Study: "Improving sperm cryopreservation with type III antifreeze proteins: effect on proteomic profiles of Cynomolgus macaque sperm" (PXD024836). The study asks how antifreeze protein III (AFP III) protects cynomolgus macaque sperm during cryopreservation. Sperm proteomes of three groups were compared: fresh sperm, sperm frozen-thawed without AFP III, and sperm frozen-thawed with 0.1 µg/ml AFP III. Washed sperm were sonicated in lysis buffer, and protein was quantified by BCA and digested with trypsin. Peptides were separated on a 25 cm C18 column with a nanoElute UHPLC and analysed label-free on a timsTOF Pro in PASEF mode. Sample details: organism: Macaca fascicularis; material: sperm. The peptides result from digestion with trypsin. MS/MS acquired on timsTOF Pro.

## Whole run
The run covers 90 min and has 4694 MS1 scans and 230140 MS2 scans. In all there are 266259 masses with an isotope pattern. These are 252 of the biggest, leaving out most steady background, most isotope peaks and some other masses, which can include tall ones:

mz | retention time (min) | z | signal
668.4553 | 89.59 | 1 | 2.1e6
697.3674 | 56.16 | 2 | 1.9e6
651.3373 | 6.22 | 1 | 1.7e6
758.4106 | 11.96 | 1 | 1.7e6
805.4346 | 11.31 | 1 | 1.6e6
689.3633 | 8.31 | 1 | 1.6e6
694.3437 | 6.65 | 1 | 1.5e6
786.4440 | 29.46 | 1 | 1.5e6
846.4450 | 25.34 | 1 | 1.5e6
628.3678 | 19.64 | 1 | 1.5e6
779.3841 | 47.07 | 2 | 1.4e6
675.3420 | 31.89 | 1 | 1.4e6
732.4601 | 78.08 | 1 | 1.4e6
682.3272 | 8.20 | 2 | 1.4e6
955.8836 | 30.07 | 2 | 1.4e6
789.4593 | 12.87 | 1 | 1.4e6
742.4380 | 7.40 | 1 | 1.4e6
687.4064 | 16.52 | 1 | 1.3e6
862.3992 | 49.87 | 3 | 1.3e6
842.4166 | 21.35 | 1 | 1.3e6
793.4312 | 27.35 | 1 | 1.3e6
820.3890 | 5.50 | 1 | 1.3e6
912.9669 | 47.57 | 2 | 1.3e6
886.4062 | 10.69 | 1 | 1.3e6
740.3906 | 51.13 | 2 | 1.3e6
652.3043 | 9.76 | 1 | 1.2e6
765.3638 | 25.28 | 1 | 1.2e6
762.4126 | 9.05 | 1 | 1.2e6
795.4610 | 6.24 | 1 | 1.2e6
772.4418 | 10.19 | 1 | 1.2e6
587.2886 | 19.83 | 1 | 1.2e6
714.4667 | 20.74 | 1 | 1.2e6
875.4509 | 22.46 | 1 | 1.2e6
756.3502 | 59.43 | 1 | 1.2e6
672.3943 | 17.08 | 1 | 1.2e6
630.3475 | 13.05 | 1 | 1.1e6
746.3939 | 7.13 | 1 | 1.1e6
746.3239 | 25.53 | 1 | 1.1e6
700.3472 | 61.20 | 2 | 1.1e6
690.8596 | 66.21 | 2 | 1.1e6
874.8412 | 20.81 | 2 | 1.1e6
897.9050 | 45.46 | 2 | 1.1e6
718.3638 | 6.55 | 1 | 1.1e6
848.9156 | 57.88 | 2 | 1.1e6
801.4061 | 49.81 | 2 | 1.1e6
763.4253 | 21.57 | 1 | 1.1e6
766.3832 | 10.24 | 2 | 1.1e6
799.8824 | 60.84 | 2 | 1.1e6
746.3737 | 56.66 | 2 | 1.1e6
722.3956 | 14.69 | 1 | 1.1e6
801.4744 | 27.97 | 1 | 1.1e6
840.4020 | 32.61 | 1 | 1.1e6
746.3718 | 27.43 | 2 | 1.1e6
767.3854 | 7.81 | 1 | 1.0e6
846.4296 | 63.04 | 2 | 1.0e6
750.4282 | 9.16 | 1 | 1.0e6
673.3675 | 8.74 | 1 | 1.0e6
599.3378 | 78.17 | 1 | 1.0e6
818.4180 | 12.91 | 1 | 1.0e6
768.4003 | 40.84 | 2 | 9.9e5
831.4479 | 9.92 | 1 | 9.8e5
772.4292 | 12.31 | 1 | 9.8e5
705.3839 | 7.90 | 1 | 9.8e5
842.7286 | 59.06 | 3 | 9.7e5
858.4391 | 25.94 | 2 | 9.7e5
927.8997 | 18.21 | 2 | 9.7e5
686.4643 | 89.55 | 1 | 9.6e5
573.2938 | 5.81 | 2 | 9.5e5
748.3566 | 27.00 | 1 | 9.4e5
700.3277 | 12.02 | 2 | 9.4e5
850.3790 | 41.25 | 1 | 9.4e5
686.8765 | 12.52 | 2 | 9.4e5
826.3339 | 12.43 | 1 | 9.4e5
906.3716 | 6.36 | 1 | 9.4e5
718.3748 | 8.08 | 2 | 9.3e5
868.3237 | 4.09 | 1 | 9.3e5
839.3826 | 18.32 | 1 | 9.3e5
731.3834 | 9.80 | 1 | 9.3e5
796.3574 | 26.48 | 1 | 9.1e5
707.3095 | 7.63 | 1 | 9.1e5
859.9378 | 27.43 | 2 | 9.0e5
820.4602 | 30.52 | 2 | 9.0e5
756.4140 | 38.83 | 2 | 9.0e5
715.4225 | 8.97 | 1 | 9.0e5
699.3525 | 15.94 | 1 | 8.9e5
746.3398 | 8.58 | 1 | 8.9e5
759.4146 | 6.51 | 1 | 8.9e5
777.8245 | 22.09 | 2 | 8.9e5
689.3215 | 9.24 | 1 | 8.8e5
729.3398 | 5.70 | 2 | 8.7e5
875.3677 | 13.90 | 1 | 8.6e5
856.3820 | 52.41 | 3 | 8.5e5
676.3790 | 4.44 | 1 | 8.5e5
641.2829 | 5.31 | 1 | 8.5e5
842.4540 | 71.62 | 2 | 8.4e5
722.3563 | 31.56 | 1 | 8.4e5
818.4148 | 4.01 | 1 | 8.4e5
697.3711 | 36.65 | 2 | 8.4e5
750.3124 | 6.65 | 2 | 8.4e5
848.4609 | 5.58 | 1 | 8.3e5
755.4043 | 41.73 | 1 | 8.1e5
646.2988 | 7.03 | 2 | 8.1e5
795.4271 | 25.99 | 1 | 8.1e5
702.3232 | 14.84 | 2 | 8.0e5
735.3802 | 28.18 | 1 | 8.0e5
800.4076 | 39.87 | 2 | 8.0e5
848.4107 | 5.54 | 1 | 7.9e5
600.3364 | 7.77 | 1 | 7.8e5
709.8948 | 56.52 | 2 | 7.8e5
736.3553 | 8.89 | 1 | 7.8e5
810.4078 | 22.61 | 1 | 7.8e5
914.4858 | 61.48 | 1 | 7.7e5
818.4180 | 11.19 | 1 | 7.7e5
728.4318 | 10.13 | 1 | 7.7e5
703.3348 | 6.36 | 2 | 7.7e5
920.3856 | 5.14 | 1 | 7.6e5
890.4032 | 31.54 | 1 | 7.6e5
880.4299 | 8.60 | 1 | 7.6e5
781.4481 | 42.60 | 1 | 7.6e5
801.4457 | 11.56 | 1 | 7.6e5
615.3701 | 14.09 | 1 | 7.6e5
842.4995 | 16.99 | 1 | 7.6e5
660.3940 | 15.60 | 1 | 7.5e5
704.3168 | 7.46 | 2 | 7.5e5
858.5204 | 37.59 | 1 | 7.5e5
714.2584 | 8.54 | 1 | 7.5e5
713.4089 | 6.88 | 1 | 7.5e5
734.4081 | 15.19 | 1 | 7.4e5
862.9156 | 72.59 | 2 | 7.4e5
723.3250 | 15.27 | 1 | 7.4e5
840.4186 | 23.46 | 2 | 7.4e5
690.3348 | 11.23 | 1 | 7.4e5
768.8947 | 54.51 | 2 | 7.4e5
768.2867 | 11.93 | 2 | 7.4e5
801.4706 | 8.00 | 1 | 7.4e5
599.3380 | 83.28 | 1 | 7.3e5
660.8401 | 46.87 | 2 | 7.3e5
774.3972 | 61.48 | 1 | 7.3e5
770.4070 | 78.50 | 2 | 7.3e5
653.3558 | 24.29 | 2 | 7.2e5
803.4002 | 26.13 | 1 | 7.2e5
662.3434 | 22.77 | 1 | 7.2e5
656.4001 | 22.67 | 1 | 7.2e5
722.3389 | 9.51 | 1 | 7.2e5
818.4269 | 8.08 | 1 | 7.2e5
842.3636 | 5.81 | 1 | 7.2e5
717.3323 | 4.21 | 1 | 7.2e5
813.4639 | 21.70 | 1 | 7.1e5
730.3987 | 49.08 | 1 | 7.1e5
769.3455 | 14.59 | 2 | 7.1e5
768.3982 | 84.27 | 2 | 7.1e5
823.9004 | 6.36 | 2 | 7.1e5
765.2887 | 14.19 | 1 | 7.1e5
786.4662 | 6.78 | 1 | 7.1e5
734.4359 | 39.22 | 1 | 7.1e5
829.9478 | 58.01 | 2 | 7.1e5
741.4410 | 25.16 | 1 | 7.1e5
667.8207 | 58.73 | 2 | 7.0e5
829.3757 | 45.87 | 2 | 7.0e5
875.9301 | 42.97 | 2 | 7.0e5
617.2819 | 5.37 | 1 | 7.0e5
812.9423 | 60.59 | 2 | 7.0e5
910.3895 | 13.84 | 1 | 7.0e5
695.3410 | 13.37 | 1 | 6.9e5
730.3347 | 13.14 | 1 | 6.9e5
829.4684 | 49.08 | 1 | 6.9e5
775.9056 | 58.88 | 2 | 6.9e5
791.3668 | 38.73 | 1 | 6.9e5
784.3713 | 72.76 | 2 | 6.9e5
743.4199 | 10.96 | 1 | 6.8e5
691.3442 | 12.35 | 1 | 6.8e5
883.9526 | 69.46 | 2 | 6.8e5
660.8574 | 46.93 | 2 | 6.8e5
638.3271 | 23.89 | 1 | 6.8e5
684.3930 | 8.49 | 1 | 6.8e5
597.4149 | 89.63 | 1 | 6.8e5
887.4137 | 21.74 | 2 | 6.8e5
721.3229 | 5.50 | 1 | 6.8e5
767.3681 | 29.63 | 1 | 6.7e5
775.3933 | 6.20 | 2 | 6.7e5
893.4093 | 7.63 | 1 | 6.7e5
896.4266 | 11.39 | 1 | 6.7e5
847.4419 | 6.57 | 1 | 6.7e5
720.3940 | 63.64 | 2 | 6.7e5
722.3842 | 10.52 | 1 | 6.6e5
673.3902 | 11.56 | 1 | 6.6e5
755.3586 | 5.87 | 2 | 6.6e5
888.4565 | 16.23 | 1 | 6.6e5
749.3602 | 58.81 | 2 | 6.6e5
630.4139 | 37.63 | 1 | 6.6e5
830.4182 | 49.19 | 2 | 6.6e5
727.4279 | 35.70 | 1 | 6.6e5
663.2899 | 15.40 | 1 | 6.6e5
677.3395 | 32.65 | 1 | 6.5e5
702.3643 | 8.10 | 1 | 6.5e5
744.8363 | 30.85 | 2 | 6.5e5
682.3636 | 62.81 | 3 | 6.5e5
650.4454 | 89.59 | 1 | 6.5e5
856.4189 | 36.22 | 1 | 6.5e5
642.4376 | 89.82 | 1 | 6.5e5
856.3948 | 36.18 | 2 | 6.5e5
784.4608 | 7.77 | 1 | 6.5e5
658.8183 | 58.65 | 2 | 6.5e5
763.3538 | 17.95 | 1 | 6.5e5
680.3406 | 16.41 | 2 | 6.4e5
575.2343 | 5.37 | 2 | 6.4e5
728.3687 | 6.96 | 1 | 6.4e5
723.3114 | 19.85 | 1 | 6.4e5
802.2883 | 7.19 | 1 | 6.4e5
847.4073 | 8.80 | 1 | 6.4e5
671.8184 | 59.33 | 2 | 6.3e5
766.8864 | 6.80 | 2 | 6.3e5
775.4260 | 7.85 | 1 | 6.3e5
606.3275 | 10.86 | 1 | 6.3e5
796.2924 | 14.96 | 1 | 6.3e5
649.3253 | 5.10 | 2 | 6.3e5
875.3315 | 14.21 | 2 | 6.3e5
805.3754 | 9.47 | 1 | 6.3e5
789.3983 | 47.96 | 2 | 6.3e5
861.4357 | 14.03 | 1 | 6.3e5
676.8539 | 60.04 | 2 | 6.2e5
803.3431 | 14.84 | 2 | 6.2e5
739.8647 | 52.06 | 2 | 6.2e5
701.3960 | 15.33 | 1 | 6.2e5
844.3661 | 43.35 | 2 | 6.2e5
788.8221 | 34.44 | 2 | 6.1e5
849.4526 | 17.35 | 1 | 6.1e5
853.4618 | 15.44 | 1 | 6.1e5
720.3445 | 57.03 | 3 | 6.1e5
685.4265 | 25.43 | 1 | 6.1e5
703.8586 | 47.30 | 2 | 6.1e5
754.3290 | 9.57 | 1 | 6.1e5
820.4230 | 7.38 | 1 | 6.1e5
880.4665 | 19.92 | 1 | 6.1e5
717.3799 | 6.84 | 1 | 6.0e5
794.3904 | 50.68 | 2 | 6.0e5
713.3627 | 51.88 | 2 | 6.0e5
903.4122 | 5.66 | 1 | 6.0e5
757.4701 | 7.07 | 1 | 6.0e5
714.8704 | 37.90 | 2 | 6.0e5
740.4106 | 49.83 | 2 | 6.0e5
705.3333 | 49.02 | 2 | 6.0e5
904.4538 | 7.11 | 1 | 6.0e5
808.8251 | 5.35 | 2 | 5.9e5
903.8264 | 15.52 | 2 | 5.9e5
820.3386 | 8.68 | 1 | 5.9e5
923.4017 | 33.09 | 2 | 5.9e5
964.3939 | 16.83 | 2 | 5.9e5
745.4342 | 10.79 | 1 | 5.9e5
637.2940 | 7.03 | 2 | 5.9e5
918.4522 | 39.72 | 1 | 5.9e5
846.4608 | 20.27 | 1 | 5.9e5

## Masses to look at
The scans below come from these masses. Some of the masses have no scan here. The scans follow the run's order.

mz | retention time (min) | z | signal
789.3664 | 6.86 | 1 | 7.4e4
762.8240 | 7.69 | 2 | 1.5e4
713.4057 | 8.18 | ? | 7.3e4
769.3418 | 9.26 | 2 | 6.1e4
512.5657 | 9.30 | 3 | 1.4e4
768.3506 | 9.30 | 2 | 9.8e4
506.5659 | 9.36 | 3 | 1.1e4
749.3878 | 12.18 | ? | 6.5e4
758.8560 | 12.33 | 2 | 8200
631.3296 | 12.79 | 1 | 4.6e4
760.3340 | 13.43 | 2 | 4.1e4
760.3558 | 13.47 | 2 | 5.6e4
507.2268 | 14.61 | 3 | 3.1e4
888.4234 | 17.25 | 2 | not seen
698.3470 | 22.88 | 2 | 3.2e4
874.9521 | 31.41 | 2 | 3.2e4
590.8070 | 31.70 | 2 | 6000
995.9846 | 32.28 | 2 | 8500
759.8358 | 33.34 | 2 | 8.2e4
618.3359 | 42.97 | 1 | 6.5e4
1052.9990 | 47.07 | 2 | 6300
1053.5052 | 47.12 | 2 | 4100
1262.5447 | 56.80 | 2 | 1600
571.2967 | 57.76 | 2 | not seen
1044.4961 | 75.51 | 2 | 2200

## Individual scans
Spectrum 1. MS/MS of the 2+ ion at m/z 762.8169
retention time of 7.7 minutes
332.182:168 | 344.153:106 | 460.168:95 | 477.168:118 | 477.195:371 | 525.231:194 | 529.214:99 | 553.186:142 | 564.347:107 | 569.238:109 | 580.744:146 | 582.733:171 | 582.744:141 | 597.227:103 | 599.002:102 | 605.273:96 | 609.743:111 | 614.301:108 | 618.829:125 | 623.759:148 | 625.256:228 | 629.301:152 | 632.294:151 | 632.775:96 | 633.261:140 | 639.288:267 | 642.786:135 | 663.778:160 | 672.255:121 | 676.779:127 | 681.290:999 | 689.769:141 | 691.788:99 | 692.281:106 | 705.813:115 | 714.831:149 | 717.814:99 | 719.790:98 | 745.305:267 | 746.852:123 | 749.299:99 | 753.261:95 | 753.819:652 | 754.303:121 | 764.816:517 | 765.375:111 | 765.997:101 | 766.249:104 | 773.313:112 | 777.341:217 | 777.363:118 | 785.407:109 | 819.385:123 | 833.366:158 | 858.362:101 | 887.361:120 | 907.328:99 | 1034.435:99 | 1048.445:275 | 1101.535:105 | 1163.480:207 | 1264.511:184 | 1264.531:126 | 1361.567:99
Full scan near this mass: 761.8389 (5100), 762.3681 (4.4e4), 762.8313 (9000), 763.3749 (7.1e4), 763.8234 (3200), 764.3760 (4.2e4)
Sequence: YPTDSQGHFC[+57.0215]GQK, probability 0.99
Assigned peaks:
  344.153 b3-H2O
  477.195 b4
  597.227 b10++
  623.759 y11-H2O++
  632.775 y11++
  639.288 y5
  681.290 y12++
  689.769 b12++
  692.281 b6
  749.299 b7
  753.819 precursor-H2O++
  754.303 precursor-NH3++
  833.366 y7
  1048.445 y9
  1163.480 y10
  1264.531 y11
  1361.567 y12

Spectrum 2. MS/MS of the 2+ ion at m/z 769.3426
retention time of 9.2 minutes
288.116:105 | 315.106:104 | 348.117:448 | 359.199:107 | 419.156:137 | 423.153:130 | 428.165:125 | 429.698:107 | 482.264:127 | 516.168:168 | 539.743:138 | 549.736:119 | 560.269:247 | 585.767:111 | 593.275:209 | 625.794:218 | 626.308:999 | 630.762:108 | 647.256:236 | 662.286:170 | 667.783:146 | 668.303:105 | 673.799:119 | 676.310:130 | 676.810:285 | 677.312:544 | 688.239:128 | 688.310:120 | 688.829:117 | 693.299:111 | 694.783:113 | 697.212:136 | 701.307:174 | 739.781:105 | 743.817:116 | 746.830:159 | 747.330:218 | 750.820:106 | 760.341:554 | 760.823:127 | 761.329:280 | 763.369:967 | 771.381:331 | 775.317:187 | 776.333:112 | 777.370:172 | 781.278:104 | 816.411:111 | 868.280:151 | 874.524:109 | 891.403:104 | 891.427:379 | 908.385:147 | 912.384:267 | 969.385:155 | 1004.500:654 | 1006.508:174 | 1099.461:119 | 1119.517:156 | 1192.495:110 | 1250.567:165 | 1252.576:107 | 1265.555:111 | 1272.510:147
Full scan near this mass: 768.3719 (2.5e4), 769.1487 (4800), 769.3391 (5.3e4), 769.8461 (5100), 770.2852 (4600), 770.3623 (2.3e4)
Sequence: GETMDLQHGSSFTK, probability 0.99
Assigned peaks:
  288.116 b3
  348.117 int(TMD)
  419.156 b4
  482.264 y4
  516.168 b5-H2O
  560.269 y10++
  625.794 y11++
  626.308 y6
  647.256 b6
  676.310 y12++
  747.330 a7
  760.341 precursor-H2O++
  760.823 precursor-NH3++
  763.369 y7
  775.317 b7
  891.427 y8
  912.384 b8
  969.385 b9
  1004.500 y9
  1119.517 y10
  1250.567 y11
  1272.510 b12-H2O

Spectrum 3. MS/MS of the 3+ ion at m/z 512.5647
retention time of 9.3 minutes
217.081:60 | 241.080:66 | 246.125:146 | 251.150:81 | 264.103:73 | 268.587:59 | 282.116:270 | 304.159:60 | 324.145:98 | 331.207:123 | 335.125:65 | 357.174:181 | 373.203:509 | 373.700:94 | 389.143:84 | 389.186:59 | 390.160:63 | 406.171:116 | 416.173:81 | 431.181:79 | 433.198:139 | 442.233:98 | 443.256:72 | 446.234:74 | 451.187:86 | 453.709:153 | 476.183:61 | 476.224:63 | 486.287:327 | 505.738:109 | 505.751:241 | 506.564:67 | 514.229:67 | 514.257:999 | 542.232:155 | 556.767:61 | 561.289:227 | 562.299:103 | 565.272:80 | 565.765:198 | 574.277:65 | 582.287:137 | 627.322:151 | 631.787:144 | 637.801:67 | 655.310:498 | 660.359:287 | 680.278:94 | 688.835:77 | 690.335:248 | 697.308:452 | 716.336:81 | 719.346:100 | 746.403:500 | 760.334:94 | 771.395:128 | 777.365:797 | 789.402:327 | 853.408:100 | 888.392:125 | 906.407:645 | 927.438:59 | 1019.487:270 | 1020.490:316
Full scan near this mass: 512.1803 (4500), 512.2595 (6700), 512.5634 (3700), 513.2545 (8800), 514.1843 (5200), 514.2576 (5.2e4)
Sequence: C[+57.0215]LDQLESEKEER, probability 0.99
Assigned peaks:
  246.125 a2
  304.159 y2
  357.174 int(LDQ)
  389.143 b3
  389.186 y6++
  416.173 y3-NH3
  433.198 y3
  453.709 y7++
  506.564 precursor-H2O+++
  561.289 y4
  565.272 y9-H2O++
  565.765 y9-NH3++
  574.277 y9++
  631.787 y10++
  690.335 y5
  760.334 y6-NH3
  777.365 y6
  888.392 y7-H2O
  906.407 y7
  1019.487 y8
  1020.490 y8 iso1

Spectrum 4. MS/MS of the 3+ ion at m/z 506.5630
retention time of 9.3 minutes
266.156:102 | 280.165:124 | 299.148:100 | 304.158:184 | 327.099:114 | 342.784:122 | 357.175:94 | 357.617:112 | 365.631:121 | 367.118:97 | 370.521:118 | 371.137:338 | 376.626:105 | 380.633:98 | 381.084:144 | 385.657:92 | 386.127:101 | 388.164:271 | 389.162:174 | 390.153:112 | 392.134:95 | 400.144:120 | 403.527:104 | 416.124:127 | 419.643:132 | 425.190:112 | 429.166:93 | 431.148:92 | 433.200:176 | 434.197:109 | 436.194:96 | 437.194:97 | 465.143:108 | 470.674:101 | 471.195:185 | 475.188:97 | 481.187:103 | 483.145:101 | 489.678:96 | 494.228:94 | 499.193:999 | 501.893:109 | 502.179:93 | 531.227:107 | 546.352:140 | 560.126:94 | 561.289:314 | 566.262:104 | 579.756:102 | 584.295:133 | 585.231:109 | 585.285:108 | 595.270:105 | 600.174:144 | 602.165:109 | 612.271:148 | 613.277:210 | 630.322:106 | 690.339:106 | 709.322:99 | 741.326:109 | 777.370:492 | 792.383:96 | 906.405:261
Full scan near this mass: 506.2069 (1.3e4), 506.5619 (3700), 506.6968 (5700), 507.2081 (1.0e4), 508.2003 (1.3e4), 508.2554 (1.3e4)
Compared with scan 3, the neutral mass is about 18.01 Da lighter. Recurring here: scan 3's y2, y3, y4, y5, y6 and y7. Shifted by that mass: scan 3's b3 to 371.137.
Sequence: C[+57.0215]LD[-18.0106]QLESEKEER, probability 0.85 / none of these, probability 0.15
Assigned peaks:
  304.158 y2
  371.137 b3
  433.200 y3
  471.195 a4
  481.187 b4-H2O
  499.193 b4
  561.289 y4
  612.271 b5
  690.339 y5
  741.326 b6
  777.370 y6
  906.405 y7

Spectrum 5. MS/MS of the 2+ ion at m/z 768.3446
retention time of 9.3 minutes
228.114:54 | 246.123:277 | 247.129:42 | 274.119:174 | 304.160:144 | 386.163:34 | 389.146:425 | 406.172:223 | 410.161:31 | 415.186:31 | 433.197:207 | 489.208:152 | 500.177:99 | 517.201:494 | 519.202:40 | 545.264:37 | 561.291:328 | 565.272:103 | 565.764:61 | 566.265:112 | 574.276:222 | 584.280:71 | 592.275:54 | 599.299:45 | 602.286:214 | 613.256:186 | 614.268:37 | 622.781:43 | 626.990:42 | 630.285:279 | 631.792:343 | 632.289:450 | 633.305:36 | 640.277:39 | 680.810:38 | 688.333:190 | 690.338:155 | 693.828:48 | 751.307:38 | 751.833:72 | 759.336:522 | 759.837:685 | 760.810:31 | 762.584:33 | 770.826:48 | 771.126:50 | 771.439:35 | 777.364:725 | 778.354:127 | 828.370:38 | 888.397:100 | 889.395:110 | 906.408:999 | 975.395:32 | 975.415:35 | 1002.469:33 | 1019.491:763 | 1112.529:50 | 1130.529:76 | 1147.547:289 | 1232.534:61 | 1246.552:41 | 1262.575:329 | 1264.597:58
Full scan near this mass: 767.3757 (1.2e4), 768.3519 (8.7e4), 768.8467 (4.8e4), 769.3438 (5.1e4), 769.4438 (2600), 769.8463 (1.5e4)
The same neutral mass as scan 3, in a different charge state and at about the same time. Recurring here: that scan's y3, y4, y5, y6, y7, y8, y9++ and y10++.
Sequence: C[+57.0215]LDQLESEKEER, probability 0.99
Assigned peaks:
  246.123 a2
  274.119 b2
  304.160 y2
  389.146 b3
  415.186 y3-H2O
  433.197 y3
  489.208 a4
  500.177 b4-NH3
  517.201 b4
  561.291 y4
  565.272 y9-H2O++
  565.764 y9-NH3++
  574.276 y9++
  613.256 b5-NH3
  622.781 y10-H2O++
  630.285 b5
  631.792 y10++
  632.289 y10++ iso1
  688.333 y11++
  690.338 y5
  759.336 b6
  759.837 precursor-NH3++
  777.364 y6
  888.397 y7-H2O
  889.395 y7-NH3
  906.408 y7
  975.415 b8
  1002.469 y8-NH3
  1019.491 y8
  1130.529 y9-NH3
  1147.547 y9
  1232.534 b10
  1262.575 y10

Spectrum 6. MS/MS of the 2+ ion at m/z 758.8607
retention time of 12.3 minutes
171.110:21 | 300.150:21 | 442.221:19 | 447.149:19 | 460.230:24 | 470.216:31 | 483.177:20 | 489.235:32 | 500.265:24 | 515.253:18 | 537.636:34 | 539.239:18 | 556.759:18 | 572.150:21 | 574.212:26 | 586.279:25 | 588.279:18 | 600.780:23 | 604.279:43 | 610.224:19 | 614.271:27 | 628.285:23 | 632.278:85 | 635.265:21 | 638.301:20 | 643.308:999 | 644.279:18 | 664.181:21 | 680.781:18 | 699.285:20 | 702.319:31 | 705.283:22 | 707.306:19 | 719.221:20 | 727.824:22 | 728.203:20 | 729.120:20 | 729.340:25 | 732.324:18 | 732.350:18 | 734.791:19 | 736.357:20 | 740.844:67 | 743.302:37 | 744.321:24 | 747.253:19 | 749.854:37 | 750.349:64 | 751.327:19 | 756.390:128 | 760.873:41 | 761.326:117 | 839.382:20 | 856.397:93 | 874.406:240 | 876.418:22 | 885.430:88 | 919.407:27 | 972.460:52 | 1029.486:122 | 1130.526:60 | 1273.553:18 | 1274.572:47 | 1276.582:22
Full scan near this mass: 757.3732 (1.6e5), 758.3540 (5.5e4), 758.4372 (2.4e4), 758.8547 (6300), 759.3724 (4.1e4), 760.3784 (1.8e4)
Sequence: LEGSTGSEIPGNEAR, probability 0.99
Assigned peaks:
  300.150 b3
  470.216 b5-H2O
  489.235 y4
  515.253 y10++
  556.759 y11-H2O++
  600.780 y12-NH3++
  614.271 b7-H2O
  632.278 b7
  643.308 y6
  702.319 y14++
  743.302 b8-H2O
  749.854 precursor-H2O++
  750.349 precursor-NH3++
  756.390 y7
  761.326 b8
  856.397 b9-H2O
  874.406 b9
  885.430 y8
  972.460 y9
  1029.486 y10
  1130.526 y11
  1274.572 y13

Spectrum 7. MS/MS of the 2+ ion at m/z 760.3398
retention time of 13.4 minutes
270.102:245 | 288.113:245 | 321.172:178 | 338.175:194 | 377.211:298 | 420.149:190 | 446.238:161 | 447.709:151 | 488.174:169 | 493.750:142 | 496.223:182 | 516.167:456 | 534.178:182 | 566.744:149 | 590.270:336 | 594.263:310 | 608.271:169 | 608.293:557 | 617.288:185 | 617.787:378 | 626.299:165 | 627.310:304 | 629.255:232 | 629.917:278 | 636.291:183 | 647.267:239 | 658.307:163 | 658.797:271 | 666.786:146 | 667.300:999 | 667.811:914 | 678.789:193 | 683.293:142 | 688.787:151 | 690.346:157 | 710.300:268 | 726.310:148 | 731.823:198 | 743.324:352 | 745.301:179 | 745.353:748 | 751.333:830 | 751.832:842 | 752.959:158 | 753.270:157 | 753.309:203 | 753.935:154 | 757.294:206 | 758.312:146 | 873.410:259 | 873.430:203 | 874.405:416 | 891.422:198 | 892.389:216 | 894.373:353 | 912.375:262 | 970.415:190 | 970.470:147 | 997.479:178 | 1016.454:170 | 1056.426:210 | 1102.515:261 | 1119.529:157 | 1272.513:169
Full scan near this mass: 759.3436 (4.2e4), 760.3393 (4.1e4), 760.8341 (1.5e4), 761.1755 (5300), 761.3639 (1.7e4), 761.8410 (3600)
Sequence: GETMDLQHGSSFT[-18.0106]K, probability 0.50 / GETMDLQHGSS[-18.0106]FTK, probability 0.35 / none of these, probability 0.15
Too few site-determining ions to place the modification firmly.
Assigned peaks, taking the likeliest candidate:
  270.102 b3-H2O
  288.113 b3
  377.211 y3
  446.238 y4-H2O
  493.750 y9++
  516.167 b5-H2O
  534.178 b5
  608.271 y11-NH3++
  608.293 y6
  629.255 b6-H2O
  647.267 b6
  658.797 y12-NH3++
  667.300 y12++
  731.823 y13++
  745.353 y7
  751.333 precursor-H2O++
  751.832 precursor-H2O++ iso1
  873.410 y8
  894.373 b8-H2O
  912.375 b8
  1056.426 b10
  1272.513 b12-H2O

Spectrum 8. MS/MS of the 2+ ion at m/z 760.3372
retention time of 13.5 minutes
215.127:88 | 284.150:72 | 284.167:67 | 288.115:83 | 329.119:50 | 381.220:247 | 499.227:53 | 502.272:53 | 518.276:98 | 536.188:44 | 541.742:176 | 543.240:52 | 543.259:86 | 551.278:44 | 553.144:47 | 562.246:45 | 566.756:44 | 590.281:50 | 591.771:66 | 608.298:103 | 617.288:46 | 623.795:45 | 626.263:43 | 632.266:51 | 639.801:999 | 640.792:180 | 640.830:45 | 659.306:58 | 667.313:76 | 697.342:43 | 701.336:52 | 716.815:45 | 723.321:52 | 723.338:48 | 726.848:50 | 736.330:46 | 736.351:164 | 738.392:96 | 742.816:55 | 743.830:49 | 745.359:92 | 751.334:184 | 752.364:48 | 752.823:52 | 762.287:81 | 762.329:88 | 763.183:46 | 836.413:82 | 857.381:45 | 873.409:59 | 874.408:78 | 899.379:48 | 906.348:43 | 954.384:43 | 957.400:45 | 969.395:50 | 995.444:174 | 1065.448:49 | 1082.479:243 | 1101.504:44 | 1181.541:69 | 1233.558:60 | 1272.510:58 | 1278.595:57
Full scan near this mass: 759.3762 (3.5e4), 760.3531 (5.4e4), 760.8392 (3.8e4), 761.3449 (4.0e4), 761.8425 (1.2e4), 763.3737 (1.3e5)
Sequence: GETMDLQHGS[-18.0106]SFTK, probability 0.15 / GETMDLQHGSS[-18.0106]FTK, probability 0.15 / GETMDLQHGSSFT[-18.0106]K, probability 0.10 / none of these, probability 0.60
Too few site-determining ions to place the modification firmly.
Assigned peaks, taking the likeliest candidate:
  288.115 b3
  551.278 y5
  590.281 y6-H2O
  608.298 y6
  667.313 y12++
  723.321 y13-NH3++
  745.359 y7
  751.334 precursor-H2O++
  873.409 y8
  969.395 b9
  1101.504 y10
  1272.510 b12

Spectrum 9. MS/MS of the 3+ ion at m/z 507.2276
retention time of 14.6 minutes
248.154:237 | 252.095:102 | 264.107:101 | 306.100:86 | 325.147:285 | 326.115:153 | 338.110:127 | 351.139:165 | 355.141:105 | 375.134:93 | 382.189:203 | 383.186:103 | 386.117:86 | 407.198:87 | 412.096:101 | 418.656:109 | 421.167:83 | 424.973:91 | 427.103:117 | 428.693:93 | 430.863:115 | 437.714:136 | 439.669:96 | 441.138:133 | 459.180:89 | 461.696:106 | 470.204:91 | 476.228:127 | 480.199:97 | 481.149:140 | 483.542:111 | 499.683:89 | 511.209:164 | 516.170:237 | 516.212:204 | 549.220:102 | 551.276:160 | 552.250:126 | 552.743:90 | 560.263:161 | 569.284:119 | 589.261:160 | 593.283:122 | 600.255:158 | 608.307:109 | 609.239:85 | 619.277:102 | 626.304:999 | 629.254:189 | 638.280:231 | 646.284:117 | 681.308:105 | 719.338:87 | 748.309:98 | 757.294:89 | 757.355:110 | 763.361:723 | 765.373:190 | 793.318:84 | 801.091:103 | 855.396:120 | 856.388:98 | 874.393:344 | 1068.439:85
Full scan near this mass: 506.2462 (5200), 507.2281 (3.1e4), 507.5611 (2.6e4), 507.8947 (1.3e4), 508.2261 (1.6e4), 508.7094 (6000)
Sequence: GET[-18.0106]MDLQHGSSFTK, probability 0.25 / GE[-18.0106]TMDLQHGSSFTK, probability 0.15 / none of these, probability 0.60
Too few site-determining ions to place the modification firmly.
Assigned peaks, taking the likeliest candidate:
  248.154 y2
  252.095 b3-H2O
  382.189 y7++
  511.209 b10-NH3++
  516.170 b5
  551.276 y5-H2O
  552.250 y5-NH3
  560.263 y10++
  569.284 y5
  608.307 y6-H2O
  626.304 y6
  629.254 b6
  757.294 b7
  763.361 y7
  874.393 y8-NH3

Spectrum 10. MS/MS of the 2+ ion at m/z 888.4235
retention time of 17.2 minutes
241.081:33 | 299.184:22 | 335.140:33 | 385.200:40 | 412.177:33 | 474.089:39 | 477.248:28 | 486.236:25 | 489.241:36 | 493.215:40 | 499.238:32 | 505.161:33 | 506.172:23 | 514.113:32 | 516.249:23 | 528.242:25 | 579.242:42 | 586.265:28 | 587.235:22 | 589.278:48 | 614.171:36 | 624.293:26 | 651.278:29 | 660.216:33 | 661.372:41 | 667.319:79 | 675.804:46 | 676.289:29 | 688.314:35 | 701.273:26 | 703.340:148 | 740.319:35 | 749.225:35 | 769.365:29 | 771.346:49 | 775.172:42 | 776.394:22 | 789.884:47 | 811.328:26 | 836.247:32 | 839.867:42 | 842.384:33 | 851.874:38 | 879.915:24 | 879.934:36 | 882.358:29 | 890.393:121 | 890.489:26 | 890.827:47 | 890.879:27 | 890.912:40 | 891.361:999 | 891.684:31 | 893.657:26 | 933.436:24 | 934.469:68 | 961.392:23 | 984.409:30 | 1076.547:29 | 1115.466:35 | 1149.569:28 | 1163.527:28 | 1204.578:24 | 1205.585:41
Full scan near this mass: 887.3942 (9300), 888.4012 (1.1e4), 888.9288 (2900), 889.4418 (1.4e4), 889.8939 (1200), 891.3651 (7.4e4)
Sequence: AELEEQAASADKPNFR, probability 0.85 / none of these, probability 0.15
Assigned peaks:
  516.249 y4-NH3
  661.372 y5
  667.319 y12++
  771.346 b7
  776.394 y6
  842.384 b8
  879.915 precursor-NH3++
  934.469 y8
  1076.547 y10
  1115.466 b11
  1204.578 y11

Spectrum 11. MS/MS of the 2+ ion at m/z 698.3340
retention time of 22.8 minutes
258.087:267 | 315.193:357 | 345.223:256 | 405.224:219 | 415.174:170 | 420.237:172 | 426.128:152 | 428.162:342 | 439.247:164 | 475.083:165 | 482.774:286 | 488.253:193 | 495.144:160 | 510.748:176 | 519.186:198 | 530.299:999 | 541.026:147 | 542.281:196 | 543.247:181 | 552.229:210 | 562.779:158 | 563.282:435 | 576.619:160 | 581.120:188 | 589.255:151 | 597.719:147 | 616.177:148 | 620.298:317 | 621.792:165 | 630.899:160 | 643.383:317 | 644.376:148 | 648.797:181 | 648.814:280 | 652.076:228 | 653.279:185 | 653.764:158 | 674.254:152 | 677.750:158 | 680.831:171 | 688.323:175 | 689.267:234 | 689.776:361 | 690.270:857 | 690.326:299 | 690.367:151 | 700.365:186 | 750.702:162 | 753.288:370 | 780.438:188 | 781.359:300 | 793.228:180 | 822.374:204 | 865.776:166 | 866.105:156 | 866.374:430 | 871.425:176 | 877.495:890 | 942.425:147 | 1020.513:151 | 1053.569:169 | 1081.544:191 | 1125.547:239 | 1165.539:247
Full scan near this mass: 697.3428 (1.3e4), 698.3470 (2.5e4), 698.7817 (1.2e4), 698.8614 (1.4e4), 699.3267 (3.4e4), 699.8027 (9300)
Sequence: VGDC[+57.0215]SPHIANIGR, probability 0.99
Assigned peaks:
  345.223 y3
  439.247 y8++
  482.774 y9++
  519.186 b5
  530.299 y5
  562.779 y10++
  620.298 y11++
  643.383 y6
  648.814 y12++
  753.288 b7
  780.438 y7
  866.374 b8
  877.495 y8

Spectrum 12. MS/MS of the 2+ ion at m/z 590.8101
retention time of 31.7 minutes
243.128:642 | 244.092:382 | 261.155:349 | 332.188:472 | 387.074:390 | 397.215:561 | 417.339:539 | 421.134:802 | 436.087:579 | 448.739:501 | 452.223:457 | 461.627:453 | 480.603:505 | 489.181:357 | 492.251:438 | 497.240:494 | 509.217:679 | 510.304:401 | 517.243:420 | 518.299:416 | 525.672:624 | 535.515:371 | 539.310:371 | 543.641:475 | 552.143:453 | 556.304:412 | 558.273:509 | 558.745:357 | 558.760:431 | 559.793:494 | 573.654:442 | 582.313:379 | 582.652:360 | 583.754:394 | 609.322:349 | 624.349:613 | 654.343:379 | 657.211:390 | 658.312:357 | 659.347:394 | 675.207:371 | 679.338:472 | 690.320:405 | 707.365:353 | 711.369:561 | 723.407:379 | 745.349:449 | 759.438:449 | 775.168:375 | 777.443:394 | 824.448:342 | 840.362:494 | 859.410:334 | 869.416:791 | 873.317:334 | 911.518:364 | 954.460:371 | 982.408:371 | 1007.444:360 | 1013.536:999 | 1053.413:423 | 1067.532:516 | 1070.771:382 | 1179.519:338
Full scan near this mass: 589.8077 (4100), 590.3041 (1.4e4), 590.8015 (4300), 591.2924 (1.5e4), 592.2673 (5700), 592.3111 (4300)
Sequence: IENLSNLHQL, probability 0.75 / IENISNLHQL, probability 0.15
Leucine and isoleucine cannot be told apart here.
Assigned peaks, taking the likeliest candidate:
  243.128 b2
  397.215 y3
  510.304 y4
  582.313 precursor-NH3++
  624.349 y5
  711.369 y6
  824.448 y7
  1067.532 y9

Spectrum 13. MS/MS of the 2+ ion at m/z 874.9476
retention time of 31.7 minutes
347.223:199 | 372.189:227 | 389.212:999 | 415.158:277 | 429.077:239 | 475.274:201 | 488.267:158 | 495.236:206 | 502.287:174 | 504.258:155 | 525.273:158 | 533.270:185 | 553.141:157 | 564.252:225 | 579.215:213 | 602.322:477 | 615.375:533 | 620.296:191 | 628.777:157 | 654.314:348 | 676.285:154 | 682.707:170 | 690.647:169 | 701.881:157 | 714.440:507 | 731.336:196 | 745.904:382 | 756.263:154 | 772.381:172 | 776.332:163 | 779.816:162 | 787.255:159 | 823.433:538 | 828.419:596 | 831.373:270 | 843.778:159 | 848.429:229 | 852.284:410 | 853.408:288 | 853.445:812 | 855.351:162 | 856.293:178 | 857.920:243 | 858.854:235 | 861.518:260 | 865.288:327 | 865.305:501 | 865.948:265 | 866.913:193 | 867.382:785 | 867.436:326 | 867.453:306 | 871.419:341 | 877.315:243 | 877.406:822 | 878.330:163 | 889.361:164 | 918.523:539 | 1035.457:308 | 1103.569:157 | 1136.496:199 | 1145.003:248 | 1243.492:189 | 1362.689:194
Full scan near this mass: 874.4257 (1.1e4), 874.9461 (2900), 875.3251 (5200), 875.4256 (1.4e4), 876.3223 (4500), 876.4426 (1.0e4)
Sequence: VC[+57.0215]AQSNK[+43.0058]GFVIINQK, probability 0.35 / none of these, probability 0.65
Assigned peaks:
  372.189 y3-NH3
  389.212 y3
  502.287 y4
  615.375 y5
  714.440 y6
  831.373 b7
  861.518 y7
  865.948 precursor-H2O++
  918.523 y8
  1035.457 b9

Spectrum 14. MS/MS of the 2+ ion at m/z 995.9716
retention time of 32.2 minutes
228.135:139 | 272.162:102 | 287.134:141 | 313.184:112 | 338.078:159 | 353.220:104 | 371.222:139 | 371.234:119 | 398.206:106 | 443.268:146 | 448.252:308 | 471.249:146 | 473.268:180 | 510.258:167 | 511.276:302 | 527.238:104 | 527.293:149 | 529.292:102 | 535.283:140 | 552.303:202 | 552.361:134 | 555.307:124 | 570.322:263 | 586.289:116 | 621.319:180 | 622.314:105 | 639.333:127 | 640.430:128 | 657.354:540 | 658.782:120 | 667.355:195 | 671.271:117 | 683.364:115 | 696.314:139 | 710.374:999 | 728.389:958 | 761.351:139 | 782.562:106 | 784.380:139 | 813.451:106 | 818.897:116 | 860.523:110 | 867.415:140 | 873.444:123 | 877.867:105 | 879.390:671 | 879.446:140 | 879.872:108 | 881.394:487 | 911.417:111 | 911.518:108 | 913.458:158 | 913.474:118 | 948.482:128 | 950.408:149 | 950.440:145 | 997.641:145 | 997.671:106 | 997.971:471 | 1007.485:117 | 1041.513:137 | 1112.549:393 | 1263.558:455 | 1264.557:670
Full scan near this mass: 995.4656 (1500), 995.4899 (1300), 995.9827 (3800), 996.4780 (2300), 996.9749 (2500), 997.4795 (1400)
Sequence: VASIAQSAPSEAPSC[+57.0215]SPFGK, probability 0.90
Assigned peaks:
  287.134 int(AQS)
  313.184 int(IAQ)
  353.220 b4-H2O
  371.222 b4
  448.252 y4
  535.283 y5
  552.303 b6-H2O
  570.322 b6
  657.354 b7
  710.374 b8-H2O
  728.389 b8
  867.415 y17++
  879.390 y8
  950.440 y9
  1041.513 b11
  1112.549 b12
  1263.558 y12
  1264.557 y12 iso1

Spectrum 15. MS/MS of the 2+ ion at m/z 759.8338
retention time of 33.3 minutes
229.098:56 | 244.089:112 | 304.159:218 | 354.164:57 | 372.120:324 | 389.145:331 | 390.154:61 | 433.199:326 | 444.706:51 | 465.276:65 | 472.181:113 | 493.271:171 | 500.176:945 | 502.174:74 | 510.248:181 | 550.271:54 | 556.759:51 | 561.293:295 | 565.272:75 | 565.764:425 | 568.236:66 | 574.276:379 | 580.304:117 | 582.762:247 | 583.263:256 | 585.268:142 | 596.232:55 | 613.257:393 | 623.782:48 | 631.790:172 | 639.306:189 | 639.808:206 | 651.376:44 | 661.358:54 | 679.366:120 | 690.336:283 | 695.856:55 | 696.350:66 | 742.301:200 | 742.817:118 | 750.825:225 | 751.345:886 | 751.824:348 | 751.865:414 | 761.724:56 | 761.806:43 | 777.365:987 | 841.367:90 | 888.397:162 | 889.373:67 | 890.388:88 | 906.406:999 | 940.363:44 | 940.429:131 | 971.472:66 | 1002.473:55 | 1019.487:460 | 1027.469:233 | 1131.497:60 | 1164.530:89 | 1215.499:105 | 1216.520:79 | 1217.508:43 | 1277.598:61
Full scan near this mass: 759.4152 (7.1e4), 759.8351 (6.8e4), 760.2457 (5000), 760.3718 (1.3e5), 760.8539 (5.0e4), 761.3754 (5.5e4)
Sequence: no peptide assigned

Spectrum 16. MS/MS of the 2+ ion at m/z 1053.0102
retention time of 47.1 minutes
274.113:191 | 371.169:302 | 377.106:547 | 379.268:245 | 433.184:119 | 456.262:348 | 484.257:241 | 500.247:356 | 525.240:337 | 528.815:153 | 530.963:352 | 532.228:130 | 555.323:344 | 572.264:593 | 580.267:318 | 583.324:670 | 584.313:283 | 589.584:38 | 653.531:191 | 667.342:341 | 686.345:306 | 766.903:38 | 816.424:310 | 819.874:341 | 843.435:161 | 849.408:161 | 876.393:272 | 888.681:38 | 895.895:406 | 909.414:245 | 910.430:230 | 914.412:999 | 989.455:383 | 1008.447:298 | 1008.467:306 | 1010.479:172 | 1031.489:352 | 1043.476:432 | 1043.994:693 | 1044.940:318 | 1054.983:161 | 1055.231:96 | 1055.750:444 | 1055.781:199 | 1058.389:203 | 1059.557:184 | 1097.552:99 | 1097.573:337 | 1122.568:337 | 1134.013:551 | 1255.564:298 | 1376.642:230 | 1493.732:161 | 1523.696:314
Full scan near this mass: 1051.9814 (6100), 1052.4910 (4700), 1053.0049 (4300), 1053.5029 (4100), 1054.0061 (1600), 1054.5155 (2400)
Sequence: C[+57.0215]PLLVESQGLVQEQYEGR, probability 0.90
Assigned peaks:
  371.169 b3
  456.262 a4
  484.257 b4
  583.324 b5
  909.414 y7
  910.430 b8-NH3
  1008.467 y8
  1043.994 precursor-H2O++
  1097.573 b10
  1376.642 y12-NH3

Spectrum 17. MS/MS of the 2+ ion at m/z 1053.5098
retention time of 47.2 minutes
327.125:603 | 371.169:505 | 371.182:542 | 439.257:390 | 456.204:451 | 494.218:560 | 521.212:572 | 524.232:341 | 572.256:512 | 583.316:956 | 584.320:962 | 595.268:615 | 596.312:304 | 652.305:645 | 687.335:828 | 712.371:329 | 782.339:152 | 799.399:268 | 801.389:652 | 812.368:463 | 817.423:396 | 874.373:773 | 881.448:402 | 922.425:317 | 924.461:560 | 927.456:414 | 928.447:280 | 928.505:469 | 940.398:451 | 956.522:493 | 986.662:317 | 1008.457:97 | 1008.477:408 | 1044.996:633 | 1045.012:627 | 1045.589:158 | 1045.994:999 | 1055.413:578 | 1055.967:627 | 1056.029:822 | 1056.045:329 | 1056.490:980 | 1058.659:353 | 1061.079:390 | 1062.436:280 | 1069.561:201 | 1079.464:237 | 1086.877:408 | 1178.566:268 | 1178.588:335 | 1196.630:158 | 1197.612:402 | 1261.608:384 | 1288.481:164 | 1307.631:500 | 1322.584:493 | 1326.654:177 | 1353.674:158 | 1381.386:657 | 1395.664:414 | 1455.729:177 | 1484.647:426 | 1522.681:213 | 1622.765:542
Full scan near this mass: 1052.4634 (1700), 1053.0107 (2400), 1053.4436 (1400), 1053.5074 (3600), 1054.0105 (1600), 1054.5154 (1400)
Sequence: C[+57.0215]PLLVESQGLVQEQYEGR via the M+1 peak, probability 0.60 / C[+57.0215]PLLVESQ[+0.9840]GLVQEQYEGR, probability 0.40
Either deamidation, or the instrument picked a heavier isotope.
Assigned peaks, taking the likeliest candidate:
  371.169 b3
  583.316 b5
  584.320 b5 iso1
  652.305 y5
  712.371 b6
  799.399 b7
  924.461 y16++
  927.456 b8
  1008.477 y8
  1178.588 y10
  1196.630 b11

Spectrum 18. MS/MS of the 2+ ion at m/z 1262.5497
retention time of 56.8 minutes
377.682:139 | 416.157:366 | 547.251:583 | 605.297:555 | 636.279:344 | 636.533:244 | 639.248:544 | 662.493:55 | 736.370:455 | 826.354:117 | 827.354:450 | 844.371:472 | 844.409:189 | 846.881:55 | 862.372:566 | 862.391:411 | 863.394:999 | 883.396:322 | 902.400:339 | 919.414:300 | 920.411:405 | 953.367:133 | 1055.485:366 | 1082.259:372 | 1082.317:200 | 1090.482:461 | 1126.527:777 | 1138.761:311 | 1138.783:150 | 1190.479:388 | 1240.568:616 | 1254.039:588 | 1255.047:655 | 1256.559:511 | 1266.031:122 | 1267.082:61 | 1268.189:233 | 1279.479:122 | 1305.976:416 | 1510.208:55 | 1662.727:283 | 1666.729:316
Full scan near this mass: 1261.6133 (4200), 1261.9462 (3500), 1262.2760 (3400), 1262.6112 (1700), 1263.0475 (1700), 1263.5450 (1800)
Sequence: IMQSSSEVGYDAM[+15.9949]AGDFVNMVEK, probability 0.30 / YFLQN[-17.0265]FSC[+57.0215]FLEETAEEWAEK, probability 0.10 / YFLQ[-17.0265]NFSC[+57.0215]FLEETAEEWAEK, probability 0.05 / none of these, probability 0.55
Assigned peaks, taking the likeliest candidate:
  547.251 b5
  862.391 b8
  919.414 b9
  1254.039 precursor-NH3++
  1256.559 y11

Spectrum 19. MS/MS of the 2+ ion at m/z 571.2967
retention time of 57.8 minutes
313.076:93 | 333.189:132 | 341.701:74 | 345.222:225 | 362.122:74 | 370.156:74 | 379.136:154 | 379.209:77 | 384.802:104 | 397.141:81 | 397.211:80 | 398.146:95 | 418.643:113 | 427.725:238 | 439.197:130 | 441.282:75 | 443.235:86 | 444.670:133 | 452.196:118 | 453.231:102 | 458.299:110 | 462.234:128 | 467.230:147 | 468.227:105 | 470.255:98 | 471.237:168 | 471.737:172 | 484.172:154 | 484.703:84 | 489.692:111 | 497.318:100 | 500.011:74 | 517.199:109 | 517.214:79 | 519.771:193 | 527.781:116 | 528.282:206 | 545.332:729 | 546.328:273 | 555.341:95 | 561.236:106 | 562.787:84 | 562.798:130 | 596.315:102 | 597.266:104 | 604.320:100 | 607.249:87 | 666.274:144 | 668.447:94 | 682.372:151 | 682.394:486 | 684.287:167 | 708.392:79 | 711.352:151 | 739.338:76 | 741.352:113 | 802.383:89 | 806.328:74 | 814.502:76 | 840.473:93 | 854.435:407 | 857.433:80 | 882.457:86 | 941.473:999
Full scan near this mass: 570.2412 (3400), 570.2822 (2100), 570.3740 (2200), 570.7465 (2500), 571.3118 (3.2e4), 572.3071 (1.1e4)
Sequence: SLSGDHSIIGR, probability 0.99
Assigned peaks:
  333.189 y6-NH3++
  341.701 y6++
  345.222 y3
  397.141 int(SGDH)
  427.725 y8++
  441.282 y4-NH3
  458.299 y4
  462.234 y9-H2O++
  471.237 y9++
  471.737 y9++ iso1
  527.781 y10++
  545.332 y5
  562.787 precursor-NH3++
  597.266 b6
  666.274 b7-H2O
  682.394 y6
  684.287 b7
  854.435 y8
  941.473 y9

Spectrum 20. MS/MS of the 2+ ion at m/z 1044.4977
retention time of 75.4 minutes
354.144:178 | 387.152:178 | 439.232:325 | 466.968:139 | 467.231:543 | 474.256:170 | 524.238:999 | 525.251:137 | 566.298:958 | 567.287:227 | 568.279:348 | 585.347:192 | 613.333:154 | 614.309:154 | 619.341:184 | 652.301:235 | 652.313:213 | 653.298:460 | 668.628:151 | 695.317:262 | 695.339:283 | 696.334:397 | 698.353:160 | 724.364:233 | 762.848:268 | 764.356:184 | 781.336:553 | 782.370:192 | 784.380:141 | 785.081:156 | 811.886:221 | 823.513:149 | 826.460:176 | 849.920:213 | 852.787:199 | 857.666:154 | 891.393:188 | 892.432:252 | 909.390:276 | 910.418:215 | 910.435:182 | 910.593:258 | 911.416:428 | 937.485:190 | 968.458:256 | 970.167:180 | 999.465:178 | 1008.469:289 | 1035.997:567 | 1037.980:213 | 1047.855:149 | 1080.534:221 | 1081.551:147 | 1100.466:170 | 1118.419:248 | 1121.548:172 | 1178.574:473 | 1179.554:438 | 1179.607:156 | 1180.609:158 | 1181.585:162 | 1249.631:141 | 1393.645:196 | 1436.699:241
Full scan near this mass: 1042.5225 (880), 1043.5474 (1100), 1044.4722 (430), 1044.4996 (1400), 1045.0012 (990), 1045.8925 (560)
Against scan 16, the neutral mass is about 17.03 Da lighter. The peaks in common include scan 16's y8. Moved by the same mass: scan 16's b3 to 354.144, b4 to 467.231, b5 to 566.298, b10 to 1080.534.
Sequence: C[+39.9949]PLLVESQGLVQEQYEGR, probability 0.70 / none of these, probability 0.30
Assigned peaks:
  354.144 b3
  439.232 a4
  467.231 b4
  524.238 y4
  566.298 b5
  652.301 y5
  695.339 b6
  764.356 b7-H2O
  781.336 y6
  782.370 b7
  891.393 y7-H2O
  892.432 b8-H2O
  909.390 y7
  910.435 b8
  1008.469 y8
  1035.997 precursor-NH3++
  1080.534 b10
  1121.548 y9
  1178.574 y10
  1179.607 b11
  1180.609 b11 iso1
  1393.645 y12
  1436.699 b13

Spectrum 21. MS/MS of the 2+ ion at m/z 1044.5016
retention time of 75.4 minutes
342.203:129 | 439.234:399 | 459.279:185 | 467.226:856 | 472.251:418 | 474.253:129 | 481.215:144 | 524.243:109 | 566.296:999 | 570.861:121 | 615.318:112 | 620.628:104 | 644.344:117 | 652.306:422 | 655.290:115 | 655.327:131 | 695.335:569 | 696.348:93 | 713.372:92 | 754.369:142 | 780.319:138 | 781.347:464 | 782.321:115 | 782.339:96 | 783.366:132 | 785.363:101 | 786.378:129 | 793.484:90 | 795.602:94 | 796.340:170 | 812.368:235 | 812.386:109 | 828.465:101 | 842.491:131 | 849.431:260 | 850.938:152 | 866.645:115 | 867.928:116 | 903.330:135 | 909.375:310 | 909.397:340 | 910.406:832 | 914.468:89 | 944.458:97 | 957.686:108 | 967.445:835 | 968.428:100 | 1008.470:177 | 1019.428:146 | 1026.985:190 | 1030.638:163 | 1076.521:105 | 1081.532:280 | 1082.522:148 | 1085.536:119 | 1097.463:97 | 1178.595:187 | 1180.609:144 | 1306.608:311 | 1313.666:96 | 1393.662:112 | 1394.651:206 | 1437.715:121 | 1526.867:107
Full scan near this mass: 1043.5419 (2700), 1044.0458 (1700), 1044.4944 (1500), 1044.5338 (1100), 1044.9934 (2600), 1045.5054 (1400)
Compared with scan 16, the neutral mass is about 17.02 Da lighter. Recurring here: scan 16's y7 and y8. Shifted by that mass: scan 16's b5 to 566.296.
Sequence: C[+39.9949]PLLVESQGLVQEQYEGR, probability 0.70 / none of these, probability 0.30
Assigned peaks:
  342.203 int(LVE)
  439.234 a4
  467.226 b4
  524.243 y4
  566.296 b5
  652.306 y5
  695.335 b6
  781.347 y6
  867.928 y15++
  909.397 y7
  967.445 b9
  1008.470 y8
  1306.608 y11
  1393.662 y12

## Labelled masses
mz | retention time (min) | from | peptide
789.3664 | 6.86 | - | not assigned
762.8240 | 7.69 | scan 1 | YPTDSQGHFC[+57.0215]GQK
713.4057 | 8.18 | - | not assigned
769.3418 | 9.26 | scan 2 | GETMDLQHGSSFTK
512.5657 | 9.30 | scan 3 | C[+57.0215]LDQLESEKEER
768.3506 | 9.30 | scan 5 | C[+57.0215]LDQLESEKEER
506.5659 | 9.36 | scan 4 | C[+57.0215]LD[-18.0106]QLESEKEER
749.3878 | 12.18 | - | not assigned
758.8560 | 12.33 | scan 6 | LEGSTGSEIPGNEAR
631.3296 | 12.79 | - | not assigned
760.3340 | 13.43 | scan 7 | GETMDLQHGSSFT[-18.0106]K (site uncertain)
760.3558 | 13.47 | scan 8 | GETMDLQHGS[-18.0106]SFTK (only a guess)
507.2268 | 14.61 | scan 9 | GET[-18.0106]MDLQHGSSFTK (only a guess)
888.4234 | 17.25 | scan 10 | AELEEQAASADKPNFR
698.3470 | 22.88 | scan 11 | VGDC[+57.0215]SPHIANIGR
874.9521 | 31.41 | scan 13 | VC[+57.0215]AQSNK[+43.0058]GFVIINQK (only a guess)
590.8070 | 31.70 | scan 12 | IENLSNLHQL (I or L uncertain)
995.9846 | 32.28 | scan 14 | VASIAQSAPSEAPSC[+57.0215]SPFGK
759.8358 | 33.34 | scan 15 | not assigned
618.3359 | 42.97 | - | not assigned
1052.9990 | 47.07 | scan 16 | C[+57.0215]PLLVESQGLVQEQYEGR
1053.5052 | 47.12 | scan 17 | C[+57.0215]PLLVESQGLVQEQYEGR via the M+1 peak (uncertain)
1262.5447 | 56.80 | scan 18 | IMQSSSEVGYDAM[+15.9949]AGDFVNMVEK (only a guess)
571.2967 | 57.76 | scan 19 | SLSGDHSIIGR
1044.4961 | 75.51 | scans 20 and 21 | C[+39.9949]PLLVESQGLVQEQYEGR (uncertain)